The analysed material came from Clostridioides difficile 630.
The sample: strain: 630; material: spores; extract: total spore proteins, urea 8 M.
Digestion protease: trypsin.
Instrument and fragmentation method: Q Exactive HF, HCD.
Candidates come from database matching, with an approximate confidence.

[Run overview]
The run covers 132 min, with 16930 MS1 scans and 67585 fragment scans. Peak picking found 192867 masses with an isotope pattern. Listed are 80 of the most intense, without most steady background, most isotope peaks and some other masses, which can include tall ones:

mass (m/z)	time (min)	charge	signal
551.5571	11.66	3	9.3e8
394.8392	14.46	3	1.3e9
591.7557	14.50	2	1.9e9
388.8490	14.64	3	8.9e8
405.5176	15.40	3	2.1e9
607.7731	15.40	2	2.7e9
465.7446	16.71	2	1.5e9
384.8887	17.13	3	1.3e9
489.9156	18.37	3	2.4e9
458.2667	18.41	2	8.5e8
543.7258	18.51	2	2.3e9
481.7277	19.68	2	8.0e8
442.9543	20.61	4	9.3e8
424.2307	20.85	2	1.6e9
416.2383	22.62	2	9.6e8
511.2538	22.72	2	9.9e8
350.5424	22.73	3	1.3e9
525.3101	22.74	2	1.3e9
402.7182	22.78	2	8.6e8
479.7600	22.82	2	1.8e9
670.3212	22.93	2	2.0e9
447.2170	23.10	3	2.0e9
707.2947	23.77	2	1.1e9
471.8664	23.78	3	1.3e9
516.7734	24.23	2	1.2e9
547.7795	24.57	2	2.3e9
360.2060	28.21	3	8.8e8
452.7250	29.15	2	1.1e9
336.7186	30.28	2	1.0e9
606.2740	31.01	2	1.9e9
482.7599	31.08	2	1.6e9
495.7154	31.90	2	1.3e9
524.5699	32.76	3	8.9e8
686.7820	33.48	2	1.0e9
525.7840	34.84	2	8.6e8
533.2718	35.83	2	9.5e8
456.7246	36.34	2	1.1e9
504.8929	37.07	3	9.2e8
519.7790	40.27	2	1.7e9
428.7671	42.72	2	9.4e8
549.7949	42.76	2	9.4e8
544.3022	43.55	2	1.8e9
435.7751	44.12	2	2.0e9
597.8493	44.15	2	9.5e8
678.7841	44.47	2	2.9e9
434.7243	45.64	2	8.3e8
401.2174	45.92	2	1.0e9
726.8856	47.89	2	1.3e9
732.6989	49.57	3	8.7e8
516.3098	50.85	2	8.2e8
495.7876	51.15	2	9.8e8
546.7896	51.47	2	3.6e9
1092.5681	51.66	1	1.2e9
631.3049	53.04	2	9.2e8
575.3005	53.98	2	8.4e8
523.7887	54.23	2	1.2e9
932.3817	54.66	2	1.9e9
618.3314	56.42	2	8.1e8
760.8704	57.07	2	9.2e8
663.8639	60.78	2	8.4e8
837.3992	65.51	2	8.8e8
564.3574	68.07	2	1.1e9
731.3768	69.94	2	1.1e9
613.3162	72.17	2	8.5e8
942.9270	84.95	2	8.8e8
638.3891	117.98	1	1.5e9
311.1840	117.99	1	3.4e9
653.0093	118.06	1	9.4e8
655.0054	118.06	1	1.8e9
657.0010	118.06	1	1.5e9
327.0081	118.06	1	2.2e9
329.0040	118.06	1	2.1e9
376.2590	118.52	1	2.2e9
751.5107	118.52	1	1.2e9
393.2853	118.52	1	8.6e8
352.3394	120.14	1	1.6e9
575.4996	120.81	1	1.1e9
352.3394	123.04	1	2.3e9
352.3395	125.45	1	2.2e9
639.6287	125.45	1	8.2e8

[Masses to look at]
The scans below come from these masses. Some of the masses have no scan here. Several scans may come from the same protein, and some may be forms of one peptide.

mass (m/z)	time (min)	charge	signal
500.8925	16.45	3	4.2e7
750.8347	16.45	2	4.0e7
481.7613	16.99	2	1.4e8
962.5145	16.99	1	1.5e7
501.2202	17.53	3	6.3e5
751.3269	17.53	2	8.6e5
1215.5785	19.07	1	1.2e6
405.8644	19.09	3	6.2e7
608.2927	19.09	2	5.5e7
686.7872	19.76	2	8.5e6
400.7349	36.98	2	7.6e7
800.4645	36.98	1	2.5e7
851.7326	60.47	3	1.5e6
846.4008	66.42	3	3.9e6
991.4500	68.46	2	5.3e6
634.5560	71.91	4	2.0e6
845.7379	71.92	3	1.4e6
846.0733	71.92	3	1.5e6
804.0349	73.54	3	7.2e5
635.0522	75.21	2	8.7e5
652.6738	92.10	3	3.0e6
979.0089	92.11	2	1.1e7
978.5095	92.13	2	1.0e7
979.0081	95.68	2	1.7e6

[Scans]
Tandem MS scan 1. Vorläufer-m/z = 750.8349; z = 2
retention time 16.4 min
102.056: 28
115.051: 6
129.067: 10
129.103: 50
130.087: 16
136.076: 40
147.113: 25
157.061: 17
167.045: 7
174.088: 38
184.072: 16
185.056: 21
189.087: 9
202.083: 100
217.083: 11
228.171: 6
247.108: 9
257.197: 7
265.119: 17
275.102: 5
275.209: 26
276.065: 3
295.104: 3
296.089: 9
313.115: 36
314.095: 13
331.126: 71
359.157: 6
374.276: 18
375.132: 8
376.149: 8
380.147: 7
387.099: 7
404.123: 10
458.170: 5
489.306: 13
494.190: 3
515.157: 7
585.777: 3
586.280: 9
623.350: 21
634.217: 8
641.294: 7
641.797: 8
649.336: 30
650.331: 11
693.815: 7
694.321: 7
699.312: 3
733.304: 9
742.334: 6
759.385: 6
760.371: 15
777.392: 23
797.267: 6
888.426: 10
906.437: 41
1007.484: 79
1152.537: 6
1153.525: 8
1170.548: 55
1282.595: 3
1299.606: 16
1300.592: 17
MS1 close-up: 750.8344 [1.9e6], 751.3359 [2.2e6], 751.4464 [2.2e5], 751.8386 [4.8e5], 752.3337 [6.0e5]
Peak labels:
- 102.06: immonium E
- 129.10: y1-H2O
- 130.09: y1-NH3
- 136.08: immonium Y
- 147.11: y1
- 174.09: a2
- 184.07: b2-H2O
- 185.06: b2-NH3
- 189.09: internal SE-CO
- 202.08: b2
- 217.08: internal SE
- 228.17: internal VK
- 247.11: internal YT-H2O
- 257.20: y2-H2O
- 265.12: internal YT
- 275.21: y2
- 276.07: internal C[Carbamidomethyl]D
- 313.12: b3-H2O
- 314.10: b3-NH3
- 331.13: b3
- 359.16: internal TEQ
- 374.28: y3
- 375.13: internal C[Carbamidomethyl]DV
- 380.15: internal SEY
- 404.12: internal QC[Carbamidomethyl]D
- 489.31: y4
- 494.19: b4
- 585.78: y9^2+
- 641.29: y10-H2O^2+
- 641.80: y10-H2O^2+ 13C
- 649.34: y5
- 693.82: y11^2+
- 694.32: y11^2+ 13C
- 759.39: y6-H2O
- 760.37: y6-NH3
- 777.39: y6
- 888.43: y7-H2O
- 906.44: y7
- 1007.48: y8
- 1152.54: y9-H2O
- 1153.53: y9-NH3
- 1170.55: y9
Proposed peptide: NSEYTEQC[Carbamidomethyl]DVKK, probability 99%
Source protein: endopeptidase La (CD630_05640, Q189A7)

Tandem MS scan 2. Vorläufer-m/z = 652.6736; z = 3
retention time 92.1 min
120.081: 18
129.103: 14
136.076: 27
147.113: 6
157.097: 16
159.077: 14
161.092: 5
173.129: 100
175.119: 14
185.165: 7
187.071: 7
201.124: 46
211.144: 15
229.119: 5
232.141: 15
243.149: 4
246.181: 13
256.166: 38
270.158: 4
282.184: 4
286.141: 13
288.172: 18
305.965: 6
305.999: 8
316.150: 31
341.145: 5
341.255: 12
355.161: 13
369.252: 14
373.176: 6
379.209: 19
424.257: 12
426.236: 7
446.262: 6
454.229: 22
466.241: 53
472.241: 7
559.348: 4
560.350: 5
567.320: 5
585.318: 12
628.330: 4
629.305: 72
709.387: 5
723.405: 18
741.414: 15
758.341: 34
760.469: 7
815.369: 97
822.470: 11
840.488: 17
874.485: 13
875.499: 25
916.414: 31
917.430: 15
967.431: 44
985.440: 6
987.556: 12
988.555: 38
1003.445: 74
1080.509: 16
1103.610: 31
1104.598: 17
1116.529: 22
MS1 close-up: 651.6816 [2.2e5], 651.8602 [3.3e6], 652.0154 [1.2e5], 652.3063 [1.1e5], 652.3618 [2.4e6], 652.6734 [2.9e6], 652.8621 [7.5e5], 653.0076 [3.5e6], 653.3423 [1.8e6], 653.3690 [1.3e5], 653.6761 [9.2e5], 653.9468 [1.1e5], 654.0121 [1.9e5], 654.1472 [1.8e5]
Peak labels:
- 120.08: immonium F
- 129.10: a2
- 136.08: immonium Y
- 157.10: b2
- 159.08: internal TG
- 173.13: internal LS-CO
- 175.12: y1
- 187.07: internal GE
- 201.12: internal LS
- 229.12: internal IN[Deamidated]
- 232.14: y2
- 256.17: b3
- 286.14: internal IN[Deamidated]G
- 341.26: a4
- 369.25: b4
- 379.21: y3
- 466.24: y4
- 629.31: y5
- 723.41: b8-H2O
- 741.41: b8
- 758.34: y6
- 815.37: y7
- 822.47: b9-H2O
- 840.49: b9
- 916.41: y8
- 985.44: y9-H2O
- 1003.45: y9
- 1116.53: y10
Proposed peptide: VGVIN[Deamidated]GLSVLSTGEYSFGR, probability 90%
Source protein: endopeptidase La (CD630_05640, Q189A7)

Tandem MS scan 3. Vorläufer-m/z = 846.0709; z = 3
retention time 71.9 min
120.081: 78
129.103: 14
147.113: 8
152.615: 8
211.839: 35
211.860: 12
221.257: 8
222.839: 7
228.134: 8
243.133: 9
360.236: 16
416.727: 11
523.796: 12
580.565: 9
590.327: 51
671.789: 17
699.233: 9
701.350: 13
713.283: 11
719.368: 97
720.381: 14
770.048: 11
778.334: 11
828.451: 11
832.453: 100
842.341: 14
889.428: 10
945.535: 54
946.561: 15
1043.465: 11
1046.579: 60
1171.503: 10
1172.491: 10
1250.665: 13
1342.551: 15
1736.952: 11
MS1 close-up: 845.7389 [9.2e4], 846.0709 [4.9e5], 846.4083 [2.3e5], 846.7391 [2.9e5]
Peak labels:
- 120.08: immonium F
- 129.10: y1-H2O
- 147.11: y1
- 243.13: internal IE
- 360.24: y3
- 416.73: y7^2+
- 523.80: y9^2+
- 590.33: y5
- 671.79: b12^2+
- 701.35: y6-H2O
- 713.28: b6
- 719.37: y6
- 832.45: y7
- 842.34: b7
- 945.54: y8
- 1046.58: y9
- 1171.50: b10
- 1250.67: y11
- 1342.55: b12
Proposed peptide: VETHMDESIENGFTLIETEGRK at M+1, probability 95%
Source protein: endopeptidase La (CD630_05640, Q189A7)

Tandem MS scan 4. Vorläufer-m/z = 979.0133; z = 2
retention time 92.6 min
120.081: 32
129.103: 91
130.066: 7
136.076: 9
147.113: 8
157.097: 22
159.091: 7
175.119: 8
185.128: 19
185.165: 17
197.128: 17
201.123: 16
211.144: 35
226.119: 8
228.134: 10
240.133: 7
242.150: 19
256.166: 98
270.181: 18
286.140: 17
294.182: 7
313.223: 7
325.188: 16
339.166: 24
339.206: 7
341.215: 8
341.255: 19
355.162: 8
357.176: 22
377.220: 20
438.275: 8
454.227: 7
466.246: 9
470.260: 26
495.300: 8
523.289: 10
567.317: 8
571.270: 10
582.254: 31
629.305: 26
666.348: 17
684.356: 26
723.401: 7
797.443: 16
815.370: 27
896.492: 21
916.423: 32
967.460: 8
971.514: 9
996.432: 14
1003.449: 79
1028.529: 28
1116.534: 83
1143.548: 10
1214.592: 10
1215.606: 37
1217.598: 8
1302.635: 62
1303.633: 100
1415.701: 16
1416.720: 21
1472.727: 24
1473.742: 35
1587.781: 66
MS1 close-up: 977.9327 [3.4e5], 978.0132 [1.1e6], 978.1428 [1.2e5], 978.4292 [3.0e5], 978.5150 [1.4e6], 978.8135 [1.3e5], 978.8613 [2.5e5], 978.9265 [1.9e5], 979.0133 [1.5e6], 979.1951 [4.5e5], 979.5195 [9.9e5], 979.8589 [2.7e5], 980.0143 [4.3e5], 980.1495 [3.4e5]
Peak labels:
- 120.08: immonium F
- 129.10: a2
- 136.08: immonium Y
- 157.10: b2
- 175.12: y1
- 201.12: internal LS
- 256.17: b3
- 270.18: internal GVI
- 286.14: internal IN[Deamidated]G
- 466.25: y4
- 523.29: b6-H2O
- 629.31: y5
- 723.40: b8-H2O
- 815.37: y7
- 916.42: y8
- 1003.45: y9
- 1116.53: y10
- 1215.61: y11
- 1302.64: y12
- 1303.63: y12 13C
- 1472.73: y14
- 1473.74: b15-NH3
- 1587.78: y15
Proposed peptide: VGVIN[Deamidated]GLSVLSTGEYSFGR at M+1, probability 90%
Source protein: endopeptidase La (CD630_05640, Q189A7)

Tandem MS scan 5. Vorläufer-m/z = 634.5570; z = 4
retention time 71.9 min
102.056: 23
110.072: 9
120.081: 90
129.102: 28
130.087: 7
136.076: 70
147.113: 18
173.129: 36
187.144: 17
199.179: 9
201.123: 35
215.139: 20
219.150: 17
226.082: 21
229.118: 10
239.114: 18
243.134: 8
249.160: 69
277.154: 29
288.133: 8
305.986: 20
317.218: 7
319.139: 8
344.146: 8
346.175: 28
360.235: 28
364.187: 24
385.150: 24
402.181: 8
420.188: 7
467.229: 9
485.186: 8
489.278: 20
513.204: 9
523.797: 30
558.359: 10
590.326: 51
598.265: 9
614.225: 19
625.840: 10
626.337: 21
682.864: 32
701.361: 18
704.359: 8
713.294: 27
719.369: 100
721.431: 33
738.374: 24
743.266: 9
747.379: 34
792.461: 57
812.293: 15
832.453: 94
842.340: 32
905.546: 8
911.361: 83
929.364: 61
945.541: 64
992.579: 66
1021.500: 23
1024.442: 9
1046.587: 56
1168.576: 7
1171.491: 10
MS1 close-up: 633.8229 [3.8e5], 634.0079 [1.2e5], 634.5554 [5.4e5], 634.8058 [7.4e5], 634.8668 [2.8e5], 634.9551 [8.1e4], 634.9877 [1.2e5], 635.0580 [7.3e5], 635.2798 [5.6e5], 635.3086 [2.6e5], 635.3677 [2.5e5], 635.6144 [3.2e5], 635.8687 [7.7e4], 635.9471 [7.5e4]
Peak labels:
- 102.06: immonium E
- 110.07: immonium H
- 120.08: immonium F
- 129.10: y1-H2O
- 130.09: y1-NH3
- 147.11: y1
- 187.14: internal TL-CO
- 201.12: a2
- 215.14: internal TL
- 229.12: b2
- 239.11: internal TH
- 243.13: internal IE
- 319.14: internal NGF
- 360.24: y3
- 420.19: internal NGFT
- 467.23: b4
- 489.28: y4
- 523.80: y9^2+
- 590.33: y5
- 598.27: b5
- 625.84: y11^2+
- 682.86: y12^2+
- 701.36: y6-H2O
- 713.29: b6
- 719.37: y6
- 738.37: y13-H2O^2+
- 747.38: y13^2+
- 832.45: y7
- 842.34: b7
- 911.36: b8-H2O
- 929.36: b8
- 945.54: y8
- 1024.44: b9-H2O
- 1046.59: y9
- 1171.49: b10
Proposed peptide: VETHMDESIENGFTLIETEGRK, probability 99%
Source protein: endopeptidase La (CD630_05640, Q189A7)

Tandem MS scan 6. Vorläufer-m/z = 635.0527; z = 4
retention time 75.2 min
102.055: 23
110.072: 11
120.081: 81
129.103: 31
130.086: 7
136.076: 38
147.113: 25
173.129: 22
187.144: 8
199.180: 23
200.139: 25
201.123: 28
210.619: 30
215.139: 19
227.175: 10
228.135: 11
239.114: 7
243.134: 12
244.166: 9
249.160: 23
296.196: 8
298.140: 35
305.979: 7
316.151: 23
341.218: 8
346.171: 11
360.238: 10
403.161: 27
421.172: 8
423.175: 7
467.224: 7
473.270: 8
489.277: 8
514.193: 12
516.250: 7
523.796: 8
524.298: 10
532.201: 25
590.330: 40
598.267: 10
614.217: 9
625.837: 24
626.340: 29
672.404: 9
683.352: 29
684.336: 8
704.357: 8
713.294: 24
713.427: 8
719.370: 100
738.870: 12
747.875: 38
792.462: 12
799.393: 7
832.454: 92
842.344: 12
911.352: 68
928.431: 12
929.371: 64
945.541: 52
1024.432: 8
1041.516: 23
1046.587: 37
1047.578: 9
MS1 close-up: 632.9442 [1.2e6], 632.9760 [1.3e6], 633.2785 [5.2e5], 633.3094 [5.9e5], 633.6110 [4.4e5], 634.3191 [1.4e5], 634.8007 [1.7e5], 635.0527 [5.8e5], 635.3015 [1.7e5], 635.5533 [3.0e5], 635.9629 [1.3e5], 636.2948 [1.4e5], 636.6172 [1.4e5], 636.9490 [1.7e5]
Peak labels:
- 102.06: immonium E
- 110.07: immonium H
- 120.08: immonium F
- 129.10: y1-H2O
- 130.09: y1-NH3
- 147.11: y1
- 187.14: internal TL-CO
- 199.18: internal LI-CO
- 201.12: a2
- 215.14: internal TL
- 227.18: internal LI
- 239.11: internal TH
- 243.13: internal IE
- 360.24: y3
- 421.17: internal N[Deamidated]GFT
- 467.22: b4
- 473.27: y8^2+
- 489.28: y4
- 523.80: y9^2+
- 524.30: y9^2+ 13C
- 590.33: y5
- 598.27: b5
- 625.84: y11^2+
- 626.34: y11^2+ 13C
- 683.35: y12^2+
- 713.29: b6
- 719.37: y6
- 738.87: y13-H2O^2+
- 747.88: y13^2+
- 832.45: y7
- 842.34: b7
- 911.35: b8-H2O
- 929.37: b8
- 945.54: y8
- 1024.43: b9-H2O
- 1046.59: y9
Proposed peptide: VETHMDESIEN[Deamidated]GFTLIETEGRK at M+1, probability 90%
Source protein: endopeptidase La (CD630_05640, Q189A7)

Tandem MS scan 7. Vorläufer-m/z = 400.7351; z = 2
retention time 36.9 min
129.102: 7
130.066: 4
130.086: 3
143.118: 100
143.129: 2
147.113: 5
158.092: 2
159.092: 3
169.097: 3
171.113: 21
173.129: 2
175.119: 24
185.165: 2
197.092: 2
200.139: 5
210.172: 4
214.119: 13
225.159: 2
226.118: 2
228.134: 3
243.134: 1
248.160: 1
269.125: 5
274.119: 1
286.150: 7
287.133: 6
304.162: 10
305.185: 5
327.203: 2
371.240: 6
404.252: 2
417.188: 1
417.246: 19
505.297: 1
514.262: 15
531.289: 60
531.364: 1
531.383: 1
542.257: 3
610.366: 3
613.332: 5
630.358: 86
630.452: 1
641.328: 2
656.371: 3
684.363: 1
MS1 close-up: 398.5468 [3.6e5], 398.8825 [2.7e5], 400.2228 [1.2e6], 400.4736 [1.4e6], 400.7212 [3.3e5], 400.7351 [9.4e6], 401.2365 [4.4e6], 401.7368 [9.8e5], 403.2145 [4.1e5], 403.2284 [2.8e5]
Peak labels:
- 143.12: a2
- 158.09: y1-NH3
- 171.11: b2
- 175.12: y1
- 200.14: internal NI-CO
- 214.12: internal VN
- 228.13: internal NI
- 243.13: internal IE
- 286.15: y2-H2O
- 287.13: y2-NH3
- 304.16: y2
- 327.20: internal IVN
- 417.25: y3
- 514.26: y4-NH3
- 531.29: y4
- 613.33: y5-NH3
- 630.36: y5
Proposed peptide: GIVNIER, probability 99%
Source protein: endopeptidase La (CD630_05640, Q189A7)

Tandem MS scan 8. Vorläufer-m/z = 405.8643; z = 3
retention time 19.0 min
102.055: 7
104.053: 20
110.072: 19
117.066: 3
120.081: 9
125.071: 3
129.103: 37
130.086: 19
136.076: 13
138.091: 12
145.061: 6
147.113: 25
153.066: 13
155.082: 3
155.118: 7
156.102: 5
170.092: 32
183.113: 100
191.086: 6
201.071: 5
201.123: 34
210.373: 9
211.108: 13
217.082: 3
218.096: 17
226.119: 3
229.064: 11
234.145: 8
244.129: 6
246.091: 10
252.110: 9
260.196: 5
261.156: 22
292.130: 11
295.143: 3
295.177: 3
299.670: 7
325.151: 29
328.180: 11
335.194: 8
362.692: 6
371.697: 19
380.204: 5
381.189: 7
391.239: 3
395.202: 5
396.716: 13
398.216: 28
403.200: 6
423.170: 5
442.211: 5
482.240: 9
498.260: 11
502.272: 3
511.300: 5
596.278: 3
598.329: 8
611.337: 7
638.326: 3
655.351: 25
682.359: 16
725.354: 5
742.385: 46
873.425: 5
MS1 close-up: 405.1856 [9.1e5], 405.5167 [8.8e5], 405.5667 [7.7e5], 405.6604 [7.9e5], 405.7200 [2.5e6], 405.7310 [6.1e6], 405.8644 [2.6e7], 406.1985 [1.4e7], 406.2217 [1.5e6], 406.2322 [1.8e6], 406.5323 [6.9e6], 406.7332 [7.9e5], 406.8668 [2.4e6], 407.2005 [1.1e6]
Peak labels:
- 102.06: a1
- 104.05: immonium M
- 110.07: immonium H
- 117.07: internal SG-CO
- 129.10: y1-H2O
- 130.09: y1-NH3
- 145.06: internal SG
- 147.11: y1
- 201.12: a2
- 211.11: b2-H2O
- 218.10: internal NM-CO
- 244.13: y2-NH3
- 246.09: internal NM
- 252.11: internal HN
- 261.16: y2
- 299.67: y5^2+
- 325.15: b3-H2O
- 328.18: y6^2+
- 362.69: y7-H2O^2+
- 371.70: y7^2+
- 380.20: y3-H2O
- 381.19: y3-NH3
- 395.20: internal GSIH
- 398.22: y3
- 511.30: y4
- 598.33: y5
- 638.33: y6-NH3
- 655.35: y6
- 725.35: y7-NH3
- 742.39: y7
- 873.43: y8
Proposed peptide: EVNMSGSIHNK, probability 99%
Source protein: endopeptidase La (CD630_05640, Q189A7)

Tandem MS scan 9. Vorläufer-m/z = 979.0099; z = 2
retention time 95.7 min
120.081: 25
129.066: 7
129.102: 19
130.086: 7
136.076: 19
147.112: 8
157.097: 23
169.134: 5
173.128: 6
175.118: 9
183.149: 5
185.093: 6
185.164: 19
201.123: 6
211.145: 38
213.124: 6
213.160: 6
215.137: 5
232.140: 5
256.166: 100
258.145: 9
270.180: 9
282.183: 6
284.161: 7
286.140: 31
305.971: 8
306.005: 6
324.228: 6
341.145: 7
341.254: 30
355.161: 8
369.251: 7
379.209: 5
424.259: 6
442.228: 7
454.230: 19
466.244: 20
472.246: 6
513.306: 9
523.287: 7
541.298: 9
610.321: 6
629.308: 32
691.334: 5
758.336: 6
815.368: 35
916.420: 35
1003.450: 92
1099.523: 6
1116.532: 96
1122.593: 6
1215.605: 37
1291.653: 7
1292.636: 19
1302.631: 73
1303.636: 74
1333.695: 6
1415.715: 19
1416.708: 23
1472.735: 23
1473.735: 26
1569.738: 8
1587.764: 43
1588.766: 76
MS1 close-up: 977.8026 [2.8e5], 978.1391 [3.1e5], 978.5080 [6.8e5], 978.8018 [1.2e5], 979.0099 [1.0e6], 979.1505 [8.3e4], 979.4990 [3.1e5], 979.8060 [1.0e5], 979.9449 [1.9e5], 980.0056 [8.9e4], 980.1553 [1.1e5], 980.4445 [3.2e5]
Peak labels:
- 120.08: immonium F
- 129.10: a2
- 136.08: immonium Y
- 157.10: b2
- 173.13: internal LS-CO
- 175.12: y1
- 185.16: internal VI-CO
- 201.12: internal LS
- 213.16: internal VI
- 232.14: y2
- 256.17: b3
- 258.15: internal GLS
- 270.18: internal GVI
- 286.14: internal IN[Deamidated]G
- 341.25: a4
- 369.25: b4
- 379.21: y3
- 466.24: y4
- 513.31: a6
- 523.29: b6-H2O
- 541.30: b6
- 629.31: y5
- 815.37: y7
- 916.42: y8
- 1003.45: y9
- 1116.53: y10
- 1215.61: y11
- 1302.63: y12
- 1303.64: y12 13C
- 1415.72: y13
- 1416.71: y13 13C
- 1472.74: y14
- 1473.74: b15-NH3
- 1569.74: y15-H2O
- 1587.76: y15
- 1588.77: y15 13C
Proposed peptide: VGVIN[Deamidated]GLSVLSTGEYSFGR at M+1, probability 90%
Source protein: endopeptidase La (CD630_05640, Q189A7)

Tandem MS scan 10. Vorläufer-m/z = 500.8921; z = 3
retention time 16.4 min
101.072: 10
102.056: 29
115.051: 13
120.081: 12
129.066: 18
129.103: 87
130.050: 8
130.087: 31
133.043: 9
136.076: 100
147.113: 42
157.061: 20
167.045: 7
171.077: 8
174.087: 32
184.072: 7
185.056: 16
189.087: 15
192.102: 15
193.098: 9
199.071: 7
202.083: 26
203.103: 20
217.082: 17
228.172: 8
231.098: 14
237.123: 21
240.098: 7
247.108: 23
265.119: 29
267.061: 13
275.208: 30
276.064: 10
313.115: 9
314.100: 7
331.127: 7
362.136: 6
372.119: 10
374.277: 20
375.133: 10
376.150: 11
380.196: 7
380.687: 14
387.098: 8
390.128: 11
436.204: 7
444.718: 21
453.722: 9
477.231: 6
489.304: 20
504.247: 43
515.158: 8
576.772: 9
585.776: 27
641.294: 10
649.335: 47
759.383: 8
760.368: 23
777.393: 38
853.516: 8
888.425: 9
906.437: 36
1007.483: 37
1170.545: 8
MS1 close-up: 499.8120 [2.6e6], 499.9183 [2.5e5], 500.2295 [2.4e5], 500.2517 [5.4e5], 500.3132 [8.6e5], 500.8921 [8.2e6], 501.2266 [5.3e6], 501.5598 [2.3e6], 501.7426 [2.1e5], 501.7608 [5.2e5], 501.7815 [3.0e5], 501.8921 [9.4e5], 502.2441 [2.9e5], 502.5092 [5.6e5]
Same neutral mass as scan 1, at another charge and at about the same time. Recurring here: scan 1's y3, y4, y5, y6, y7, y8, y9 and y9^2+.
Peak labels:
- 101.07: immonium Q
- 102.06: immonium E
- 129.10: y1-H2O
- 130.09: y1-NH3
- 133.04: immonium C(cam)
- 136.08: immonium Y
- 147.11: y1
- 174.09: a2
- 184.07: b2-H2O
- 185.06: b2-NH3
- 189.09: internal SE-CO
- 199.07: internal SE-H2O
- 202.08: b2
- 203.10: internal TE-CO
- 217.08: internal SE
- 228.17: internal VK
- 231.10: internal TE
- 237.12: internal YT-CO
- 247.11: internal YT-H2O
- 265.12: internal YT
- 275.21: y2
- 276.06: internal C[Carbamidomethyl]D
- 313.12: b3-H2O
- 314.10: b3-NH3
- 331.13: b3
- 374.28: y3
- 375.13: internal C[Carbamidomethyl]DV
- 380.20: y6-H2O^2+
- 380.69: y6-NH3^2+
- 444.72: y7-H2O^2+
- 453.72: y7^2+
- 489.30: y4
- 504.25: y8^2+
- 576.77: y9-H2O^2+
- 585.78: y9^2+
- 641.29: y10-H2O^2+
- 649.34: y5
- 759.38: y6-H2O
- 760.37: y6-NH3
- 777.39: y6
- 888.43: y7-H2O
- 906.44: y7
- 1007.48: y8
- 1170.55: y9
Proposed peptide: NSEYTEQC[Carbamidomethyl]DVKK, probability 99%
Source protein: endopeptidase La (CD630_05640, Q189A7)

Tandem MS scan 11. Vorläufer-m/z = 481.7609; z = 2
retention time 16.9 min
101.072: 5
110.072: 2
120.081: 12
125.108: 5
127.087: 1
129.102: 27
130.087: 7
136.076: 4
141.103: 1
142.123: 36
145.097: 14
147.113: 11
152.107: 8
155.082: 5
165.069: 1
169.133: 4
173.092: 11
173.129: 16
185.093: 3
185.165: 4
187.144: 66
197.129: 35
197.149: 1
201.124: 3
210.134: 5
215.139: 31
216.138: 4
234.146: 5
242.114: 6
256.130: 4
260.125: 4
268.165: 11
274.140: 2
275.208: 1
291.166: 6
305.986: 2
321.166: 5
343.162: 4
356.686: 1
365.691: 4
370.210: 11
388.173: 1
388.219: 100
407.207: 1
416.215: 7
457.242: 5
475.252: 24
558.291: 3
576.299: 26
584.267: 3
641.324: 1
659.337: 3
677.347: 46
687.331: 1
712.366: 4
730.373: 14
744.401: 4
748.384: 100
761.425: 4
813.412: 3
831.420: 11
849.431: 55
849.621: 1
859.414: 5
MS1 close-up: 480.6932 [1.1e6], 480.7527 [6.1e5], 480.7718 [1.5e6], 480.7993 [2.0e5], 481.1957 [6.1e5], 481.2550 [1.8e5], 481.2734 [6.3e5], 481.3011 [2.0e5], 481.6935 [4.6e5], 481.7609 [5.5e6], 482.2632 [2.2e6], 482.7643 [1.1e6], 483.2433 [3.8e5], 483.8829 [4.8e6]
Peak labels:
- 127.09: internal PG-CO
- 129.10: y1-H2O
- 130.09: y1-NH3
- 145.10: internal TA-CO
- 147.11: y1
- 155.08: internal PG
- 173.09: internal TA
- 185.09: internal SP
- 187.14: a2
- 197.13: b2-H2O
- 215.14: b2
- 234.15: y2
- 242.11: internal SPG
- 268.17: b3-H2O
- 274.14: y3-NH3
- 291.17: y3
- 343.16: internal TSPG
- 365.69: y8-H2O^2+
- 370.21: y4-H2O
- 388.22: y4
- 416.22: y9-H2O^2+
- 457.24: y5-H2O
- 475.25: y5
- 558.29: y6-H2O
- 576.30: y6
- 659.34: y7-H2O
- 677.35: y7
- 730.37: y8-H2O
- 748.38: y8
- 831.42: y9-H2O
- 849.43: y9
Proposed peptide: ITATTSPGSK, probability 99%
Source protein: endopeptidase La (CD630_05640, Q189A7)

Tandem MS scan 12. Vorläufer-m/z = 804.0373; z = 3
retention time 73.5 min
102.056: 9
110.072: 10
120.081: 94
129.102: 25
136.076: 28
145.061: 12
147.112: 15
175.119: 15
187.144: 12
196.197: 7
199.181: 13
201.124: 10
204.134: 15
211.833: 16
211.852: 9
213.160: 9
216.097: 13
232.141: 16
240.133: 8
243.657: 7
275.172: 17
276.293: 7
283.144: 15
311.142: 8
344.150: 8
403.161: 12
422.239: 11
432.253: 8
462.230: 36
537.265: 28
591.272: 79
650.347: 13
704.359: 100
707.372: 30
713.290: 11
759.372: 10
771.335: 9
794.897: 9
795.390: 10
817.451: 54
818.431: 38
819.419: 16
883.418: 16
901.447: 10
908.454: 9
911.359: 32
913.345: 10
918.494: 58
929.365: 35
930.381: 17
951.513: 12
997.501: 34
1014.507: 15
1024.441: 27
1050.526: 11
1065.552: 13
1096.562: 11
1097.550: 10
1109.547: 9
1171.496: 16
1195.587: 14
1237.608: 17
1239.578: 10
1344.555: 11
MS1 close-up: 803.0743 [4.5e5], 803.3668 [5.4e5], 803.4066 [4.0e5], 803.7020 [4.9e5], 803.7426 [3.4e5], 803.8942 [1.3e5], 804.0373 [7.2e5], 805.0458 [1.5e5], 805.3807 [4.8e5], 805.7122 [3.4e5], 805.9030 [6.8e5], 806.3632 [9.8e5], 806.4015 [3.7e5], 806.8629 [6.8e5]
Peak labels:
- 102.06: immonium E
- 110.07: immonium H
- 120.08: immonium F
- 175.12: y1
- 201.12: a2
- 232.14: y2
- 344.15: y3-NH3
- 462.23: y4
- 591.27: y5
- 704.36: y6
- 713.29: b6
- 817.45: y7
- 911.36: b8-H2O
- 918.49: y8
- 929.37: b8
- 1024.44: b9-H2O
- 1065.55: y9
- 1171.50: b10
- 1237.61: y11
Proposed peptide: VETHMDESIEN[Deamidated]GFTLIETEGR at M+2, probability 90%
Source protein: endopeptidase La (CD630_05640, Q189A7)

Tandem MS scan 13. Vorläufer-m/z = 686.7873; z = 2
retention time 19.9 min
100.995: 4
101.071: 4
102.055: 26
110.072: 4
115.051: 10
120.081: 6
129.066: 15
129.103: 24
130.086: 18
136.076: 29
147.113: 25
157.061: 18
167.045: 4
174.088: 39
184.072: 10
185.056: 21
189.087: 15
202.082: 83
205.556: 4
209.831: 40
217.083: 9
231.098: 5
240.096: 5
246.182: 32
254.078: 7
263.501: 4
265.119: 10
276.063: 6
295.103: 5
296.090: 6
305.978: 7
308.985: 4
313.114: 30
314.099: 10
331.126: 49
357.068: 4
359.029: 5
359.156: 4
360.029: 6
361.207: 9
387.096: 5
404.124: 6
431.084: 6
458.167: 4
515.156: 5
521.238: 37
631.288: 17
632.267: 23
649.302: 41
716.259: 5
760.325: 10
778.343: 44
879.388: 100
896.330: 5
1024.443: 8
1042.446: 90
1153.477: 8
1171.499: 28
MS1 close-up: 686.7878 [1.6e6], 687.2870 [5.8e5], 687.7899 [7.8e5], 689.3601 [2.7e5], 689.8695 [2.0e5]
Compared with scan 10, the neutral mass is about 128.09 Da lighter. The peaks in common include scan 10's b2, b3 and y1. Moved by the same mass: scan 10's y3 to 246.18 (y2 here), y4 to 361.21 (y3 here), y5 to 521.24 (y4 here), y6 to 649.30 (y5 here), y7 to 778.34 (y6 here).
Peak labels:
- 101.07: immonium Q
- 102.06: immonium E
- 129.10: y1-H2O
- 130.09: y1-NH3
- 136.08: immonium Y
- 147.11: y1
- 174.09: a2
- 184.07: b2-H2O
- 185.06: b2-NH3
- 189.09: internal SE-CO
- 202.08: b2
- 217.08: internal SE
- 231.10: internal TE
- 246.18: y2
- 265.12: internal YT
- 276.06: internal C[Carbamidomethyl]D
- 313.11: b3-H2O
- 314.10: b3-NH3
- 331.13: b3
- 359.16: internal TEQ
- 361.21: y3
- 404.12: internal QC[Carbamidomethyl]D
- 521.24: y4
- 631.29: y5-H2O
- 632.27: y5-NH3
- 649.30: y5
- 760.33: y6-H2O
- 778.34: y6
- 879.39: y7
- 1024.44: y8-H2O
- 1042.45: y8
- 1153.48: y9-H2O
- 1171.50: y9
Proposed peptide: NSEYTEQC[Carbamidomethyl]DVK, probability 99%
Source protein: endopeptidase La (CD630_05640, Q189A7)

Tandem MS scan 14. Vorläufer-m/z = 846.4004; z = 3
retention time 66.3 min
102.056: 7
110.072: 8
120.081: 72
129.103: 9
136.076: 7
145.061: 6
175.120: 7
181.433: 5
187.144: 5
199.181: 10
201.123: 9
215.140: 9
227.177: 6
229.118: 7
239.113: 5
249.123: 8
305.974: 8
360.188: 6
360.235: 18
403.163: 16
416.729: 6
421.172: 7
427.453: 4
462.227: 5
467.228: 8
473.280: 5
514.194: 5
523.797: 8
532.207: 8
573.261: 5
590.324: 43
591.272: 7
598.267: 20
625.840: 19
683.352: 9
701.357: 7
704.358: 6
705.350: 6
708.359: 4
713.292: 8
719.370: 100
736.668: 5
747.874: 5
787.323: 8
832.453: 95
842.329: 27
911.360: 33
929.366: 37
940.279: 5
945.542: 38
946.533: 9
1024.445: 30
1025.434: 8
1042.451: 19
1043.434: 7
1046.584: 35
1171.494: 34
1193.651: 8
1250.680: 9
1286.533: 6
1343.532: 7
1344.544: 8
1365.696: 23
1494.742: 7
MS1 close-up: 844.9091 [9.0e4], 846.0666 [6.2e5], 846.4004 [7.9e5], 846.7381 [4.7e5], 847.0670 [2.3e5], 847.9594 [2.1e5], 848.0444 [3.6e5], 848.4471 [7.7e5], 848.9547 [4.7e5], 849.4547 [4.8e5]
Peak labels:
- 102.06: immonium E
- 110.07: immonium H
- 120.08: immonium F
- 129.10: y1-H2O
- 187.14: internal TL-CO
- 199.18: internal LI-CO
- 201.12: a2
- 215.14: internal TL
- 227.18: internal LI
- 229.12: b2
- 239.11: internal TH
- 249.12: internal FT
- 360.19: y6^2+
- 360.24: y3
- 416.73: y7^2+
- 421.17: internal N[Deamidated]GFT
- 467.23: b4
- 523.80: y9^2+
- 590.32: y5
- 598.27: b5
- 625.84: y11^2+
- 683.35: y12^2+
- 701.36: y6-H2O
- 713.29: b6
- 719.37: y6
- 747.87: y13^2+
- 787.32: b14-H2O^2+
- 832.45: y7
- 842.33: b7
- 911.36: b8-H2O
- 929.37: b8
- 945.54: y8
- 1042.45: b9
- 1046.58: y9
- 1171.49: b10
- 1193.65: y10
- 1250.68: y11
- 1286.53: b11
- 1343.53: b12
- 1344.54: b12 13C
- 1365.70: y12
- 1494.74: y13
Proposed peptide: VETHMDESIEN[Deamidated]GFTLIETEGRK at M+1, probability 90%
Source protein: endopeptidase La (CD630_05640, Q189A7)

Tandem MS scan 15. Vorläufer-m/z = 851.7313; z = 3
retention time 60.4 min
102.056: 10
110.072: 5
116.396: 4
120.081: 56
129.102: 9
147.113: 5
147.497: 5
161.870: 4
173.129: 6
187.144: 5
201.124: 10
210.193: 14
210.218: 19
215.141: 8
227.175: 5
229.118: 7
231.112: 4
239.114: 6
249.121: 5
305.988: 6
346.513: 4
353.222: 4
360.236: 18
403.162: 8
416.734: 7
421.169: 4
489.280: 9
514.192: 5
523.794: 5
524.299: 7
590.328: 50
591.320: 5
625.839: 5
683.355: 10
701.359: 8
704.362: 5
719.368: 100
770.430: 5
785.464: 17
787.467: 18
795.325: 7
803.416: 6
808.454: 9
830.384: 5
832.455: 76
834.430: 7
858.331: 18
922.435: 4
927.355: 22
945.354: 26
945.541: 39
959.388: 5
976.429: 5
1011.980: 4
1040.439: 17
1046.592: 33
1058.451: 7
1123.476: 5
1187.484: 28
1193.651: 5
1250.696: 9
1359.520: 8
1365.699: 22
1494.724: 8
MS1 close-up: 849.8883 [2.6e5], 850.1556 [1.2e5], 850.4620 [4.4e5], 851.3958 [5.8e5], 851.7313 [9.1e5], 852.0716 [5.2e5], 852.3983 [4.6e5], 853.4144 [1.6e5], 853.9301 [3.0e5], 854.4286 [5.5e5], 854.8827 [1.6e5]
Peak labels:
- 102.06: immonium E
- 110.07: immonium H
- 120.08: immonium F
- 129.10: y1-H2O
- 147.11: y1
- 187.14: internal TL-CO
- 201.12: a2
- 215.14: internal TL
- 227.18: internal LI
- 229.12: b2
- 231.11: internal FT-H2O
- 239.11: internal TH
- 249.12: internal FT
- 360.24: y3
- 416.73: y7^2+
- 421.17: internal N[Deamidated]GFT
- 489.28: y4
- 523.79: y9^2+
- 524.30: y9^2+ 13C
- 590.33: y5
- 625.84: y11^2+
- 683.36: y12^2+
- 701.36: y6-H2O
- 719.37: y6
- 795.33: b14-H2O^2+
- 832.46: y7
- 858.33: b7
- 927.36: b8-H2O
- 945.35: b8
- 945.54: y8
- 1040.44: b9-H2O
- 1046.59: y9
- 1058.45: b9
- 1187.48: b10
- 1193.65: y10
- 1250.70: y11
- 1359.52: b12
- 1365.70: y12
- 1494.72: y13
Proposed peptide: VETHM[Oxidation]DESIEN[Deamidated]GFTLIETEGRK at M+1, probability 90%
Source protein: endopeptidase La (CD630_05640, Q189A7)

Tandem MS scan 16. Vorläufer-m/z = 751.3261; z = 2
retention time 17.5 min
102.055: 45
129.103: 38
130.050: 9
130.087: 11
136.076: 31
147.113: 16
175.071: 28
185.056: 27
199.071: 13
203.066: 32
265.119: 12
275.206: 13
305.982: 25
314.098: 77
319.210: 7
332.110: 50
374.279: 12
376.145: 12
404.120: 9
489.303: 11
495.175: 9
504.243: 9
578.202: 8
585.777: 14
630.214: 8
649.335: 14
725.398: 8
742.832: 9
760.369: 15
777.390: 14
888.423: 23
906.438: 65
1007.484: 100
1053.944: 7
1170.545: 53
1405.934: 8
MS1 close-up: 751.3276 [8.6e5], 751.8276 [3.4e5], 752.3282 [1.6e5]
Compared with scan 1, the neutral mass is about 0.98 Da heavier. Recurring here: that scan's y3, y4, y5, y6, y7, y8, y9 and y9^2+. Shifted by that mass: scan 1's b2 to 203.07, b3 to 332.11, b4 to 495.18.
Peak labels:
- 102.06: immonium E
- 129.10: y1-H2O
- 130.09: y1-NH3
- 136.08: immonium Y
- 147.11: y1
- 175.07: a2
- 185.06: b2-H2O
- 203.07: b2
- 265.12: internal YT
- 275.21: y2
- 314.10: b3-H2O
- 332.11: b3
- 374.28: y3
- 489.30: y4
- 495.18: b4
- 504.24: y8^2+
- 578.20: b5-H2O
- 585.78: y9^2+
- 649.34: y5
- 760.37: y6-NH3
- 777.39: y6
- 888.42: y7-H2O
- 906.44: y7
- 1007.48: y8
- 1170.55: y9
Proposed peptide: N[Deamidated]SEYTEQC[Carbamidomethyl]DVKK, probability 98%
Source protein: endopeptidase La (CD630_05640, Q189A7)

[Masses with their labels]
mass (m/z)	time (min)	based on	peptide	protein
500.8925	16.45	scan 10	NSEYTEQC[Carbamidomethyl]DVKK	endopeptidase La (Q189A7)
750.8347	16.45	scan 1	NSEYTEQC[Carbamidomethyl]DVKK	endopeptidase La (Q189A7)
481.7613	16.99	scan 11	ITATTSPGSK	endopeptidase La (Q189A7)
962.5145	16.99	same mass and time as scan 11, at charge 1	ITATTSPGSK	endopeptidase La (Q189A7)
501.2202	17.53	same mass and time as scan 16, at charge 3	N[Deamidated]SEYTEQC[Carbamidomethyl]DVKK	endopeptidase La (Q189A7)
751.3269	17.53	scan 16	N[Deamidated]SEYTEQC[Carbamidomethyl]DVKK	endopeptidase La (Q189A7)
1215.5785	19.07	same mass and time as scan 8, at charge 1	EVNMSGSIHNK	endopeptidase La (Q189A7)
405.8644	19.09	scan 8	EVNMSGSIHNK	endopeptidase La (Q189A7)
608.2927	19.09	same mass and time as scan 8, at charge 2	EVNMSGSIHNK	endopeptidase La (Q189A7)
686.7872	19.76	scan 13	NSEYTEQC[Carbamidomethyl]DVK	endopeptidase La (Q189A7)
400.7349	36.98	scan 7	GIVNIER	endopeptidase La (Q189A7)
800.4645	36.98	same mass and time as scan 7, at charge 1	GIVNIER	endopeptidase La (Q189A7)
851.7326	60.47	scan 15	VETHM[Oxidation]DESIEN[Deamidated]GFTLIETEGRK at M+1	endopeptidase La (Q189A7)
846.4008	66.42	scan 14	VETHMDESIEN[Deamidated]GFTLIETEGRK at M+1	endopeptidase La (Q189A7)
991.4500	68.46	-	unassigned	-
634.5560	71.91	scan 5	VETHMDESIENGFTLIETEGRK	endopeptidase La (Q189A7)
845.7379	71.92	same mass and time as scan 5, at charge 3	VETHMDESIENGFTLIETEGRK	endopeptidase La (Q189A7)
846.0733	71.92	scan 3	VETHMDESIENGFTLIETEGRK at M+1	endopeptidase La (Q189A7)
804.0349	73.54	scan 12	VETHMDESIEN[Deamidated]GFTLIETEGR at M+2	endopeptidase La (Q189A7)
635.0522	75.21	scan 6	VETHMDESIEN[Deamidated]GFTLIETEGRK at M+1	endopeptidase La (Q189A7)
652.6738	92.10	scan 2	VGVIN[Deamidated]GLSVLSTGEYSFGR	endopeptidase La (Q189A7)
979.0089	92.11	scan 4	VGVIN[Deamidated]GLSVLSTGEYSFGR at M+1	endopeptidase La (Q189A7)
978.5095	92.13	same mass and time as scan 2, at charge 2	VGVIN[Deamidated]GLSVLSTGEYSFGR	endopeptidase La (Q189A7)
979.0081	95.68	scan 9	VGVIN[Deamidated]GLSVLSTGEYSFGR at M+1	endopeptidase La (Q189A7)

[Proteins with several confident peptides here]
- Scans 1, 2, 3, 4, 5, 6, 7, 8, 9, 10, 11, 12, 13, 14, 15 and 16: 8 peptides of endopeptidase La (CD630_05640, Q189A7). These scans cover residues 483-494, 506-546 and 550-577 of its 745 residues.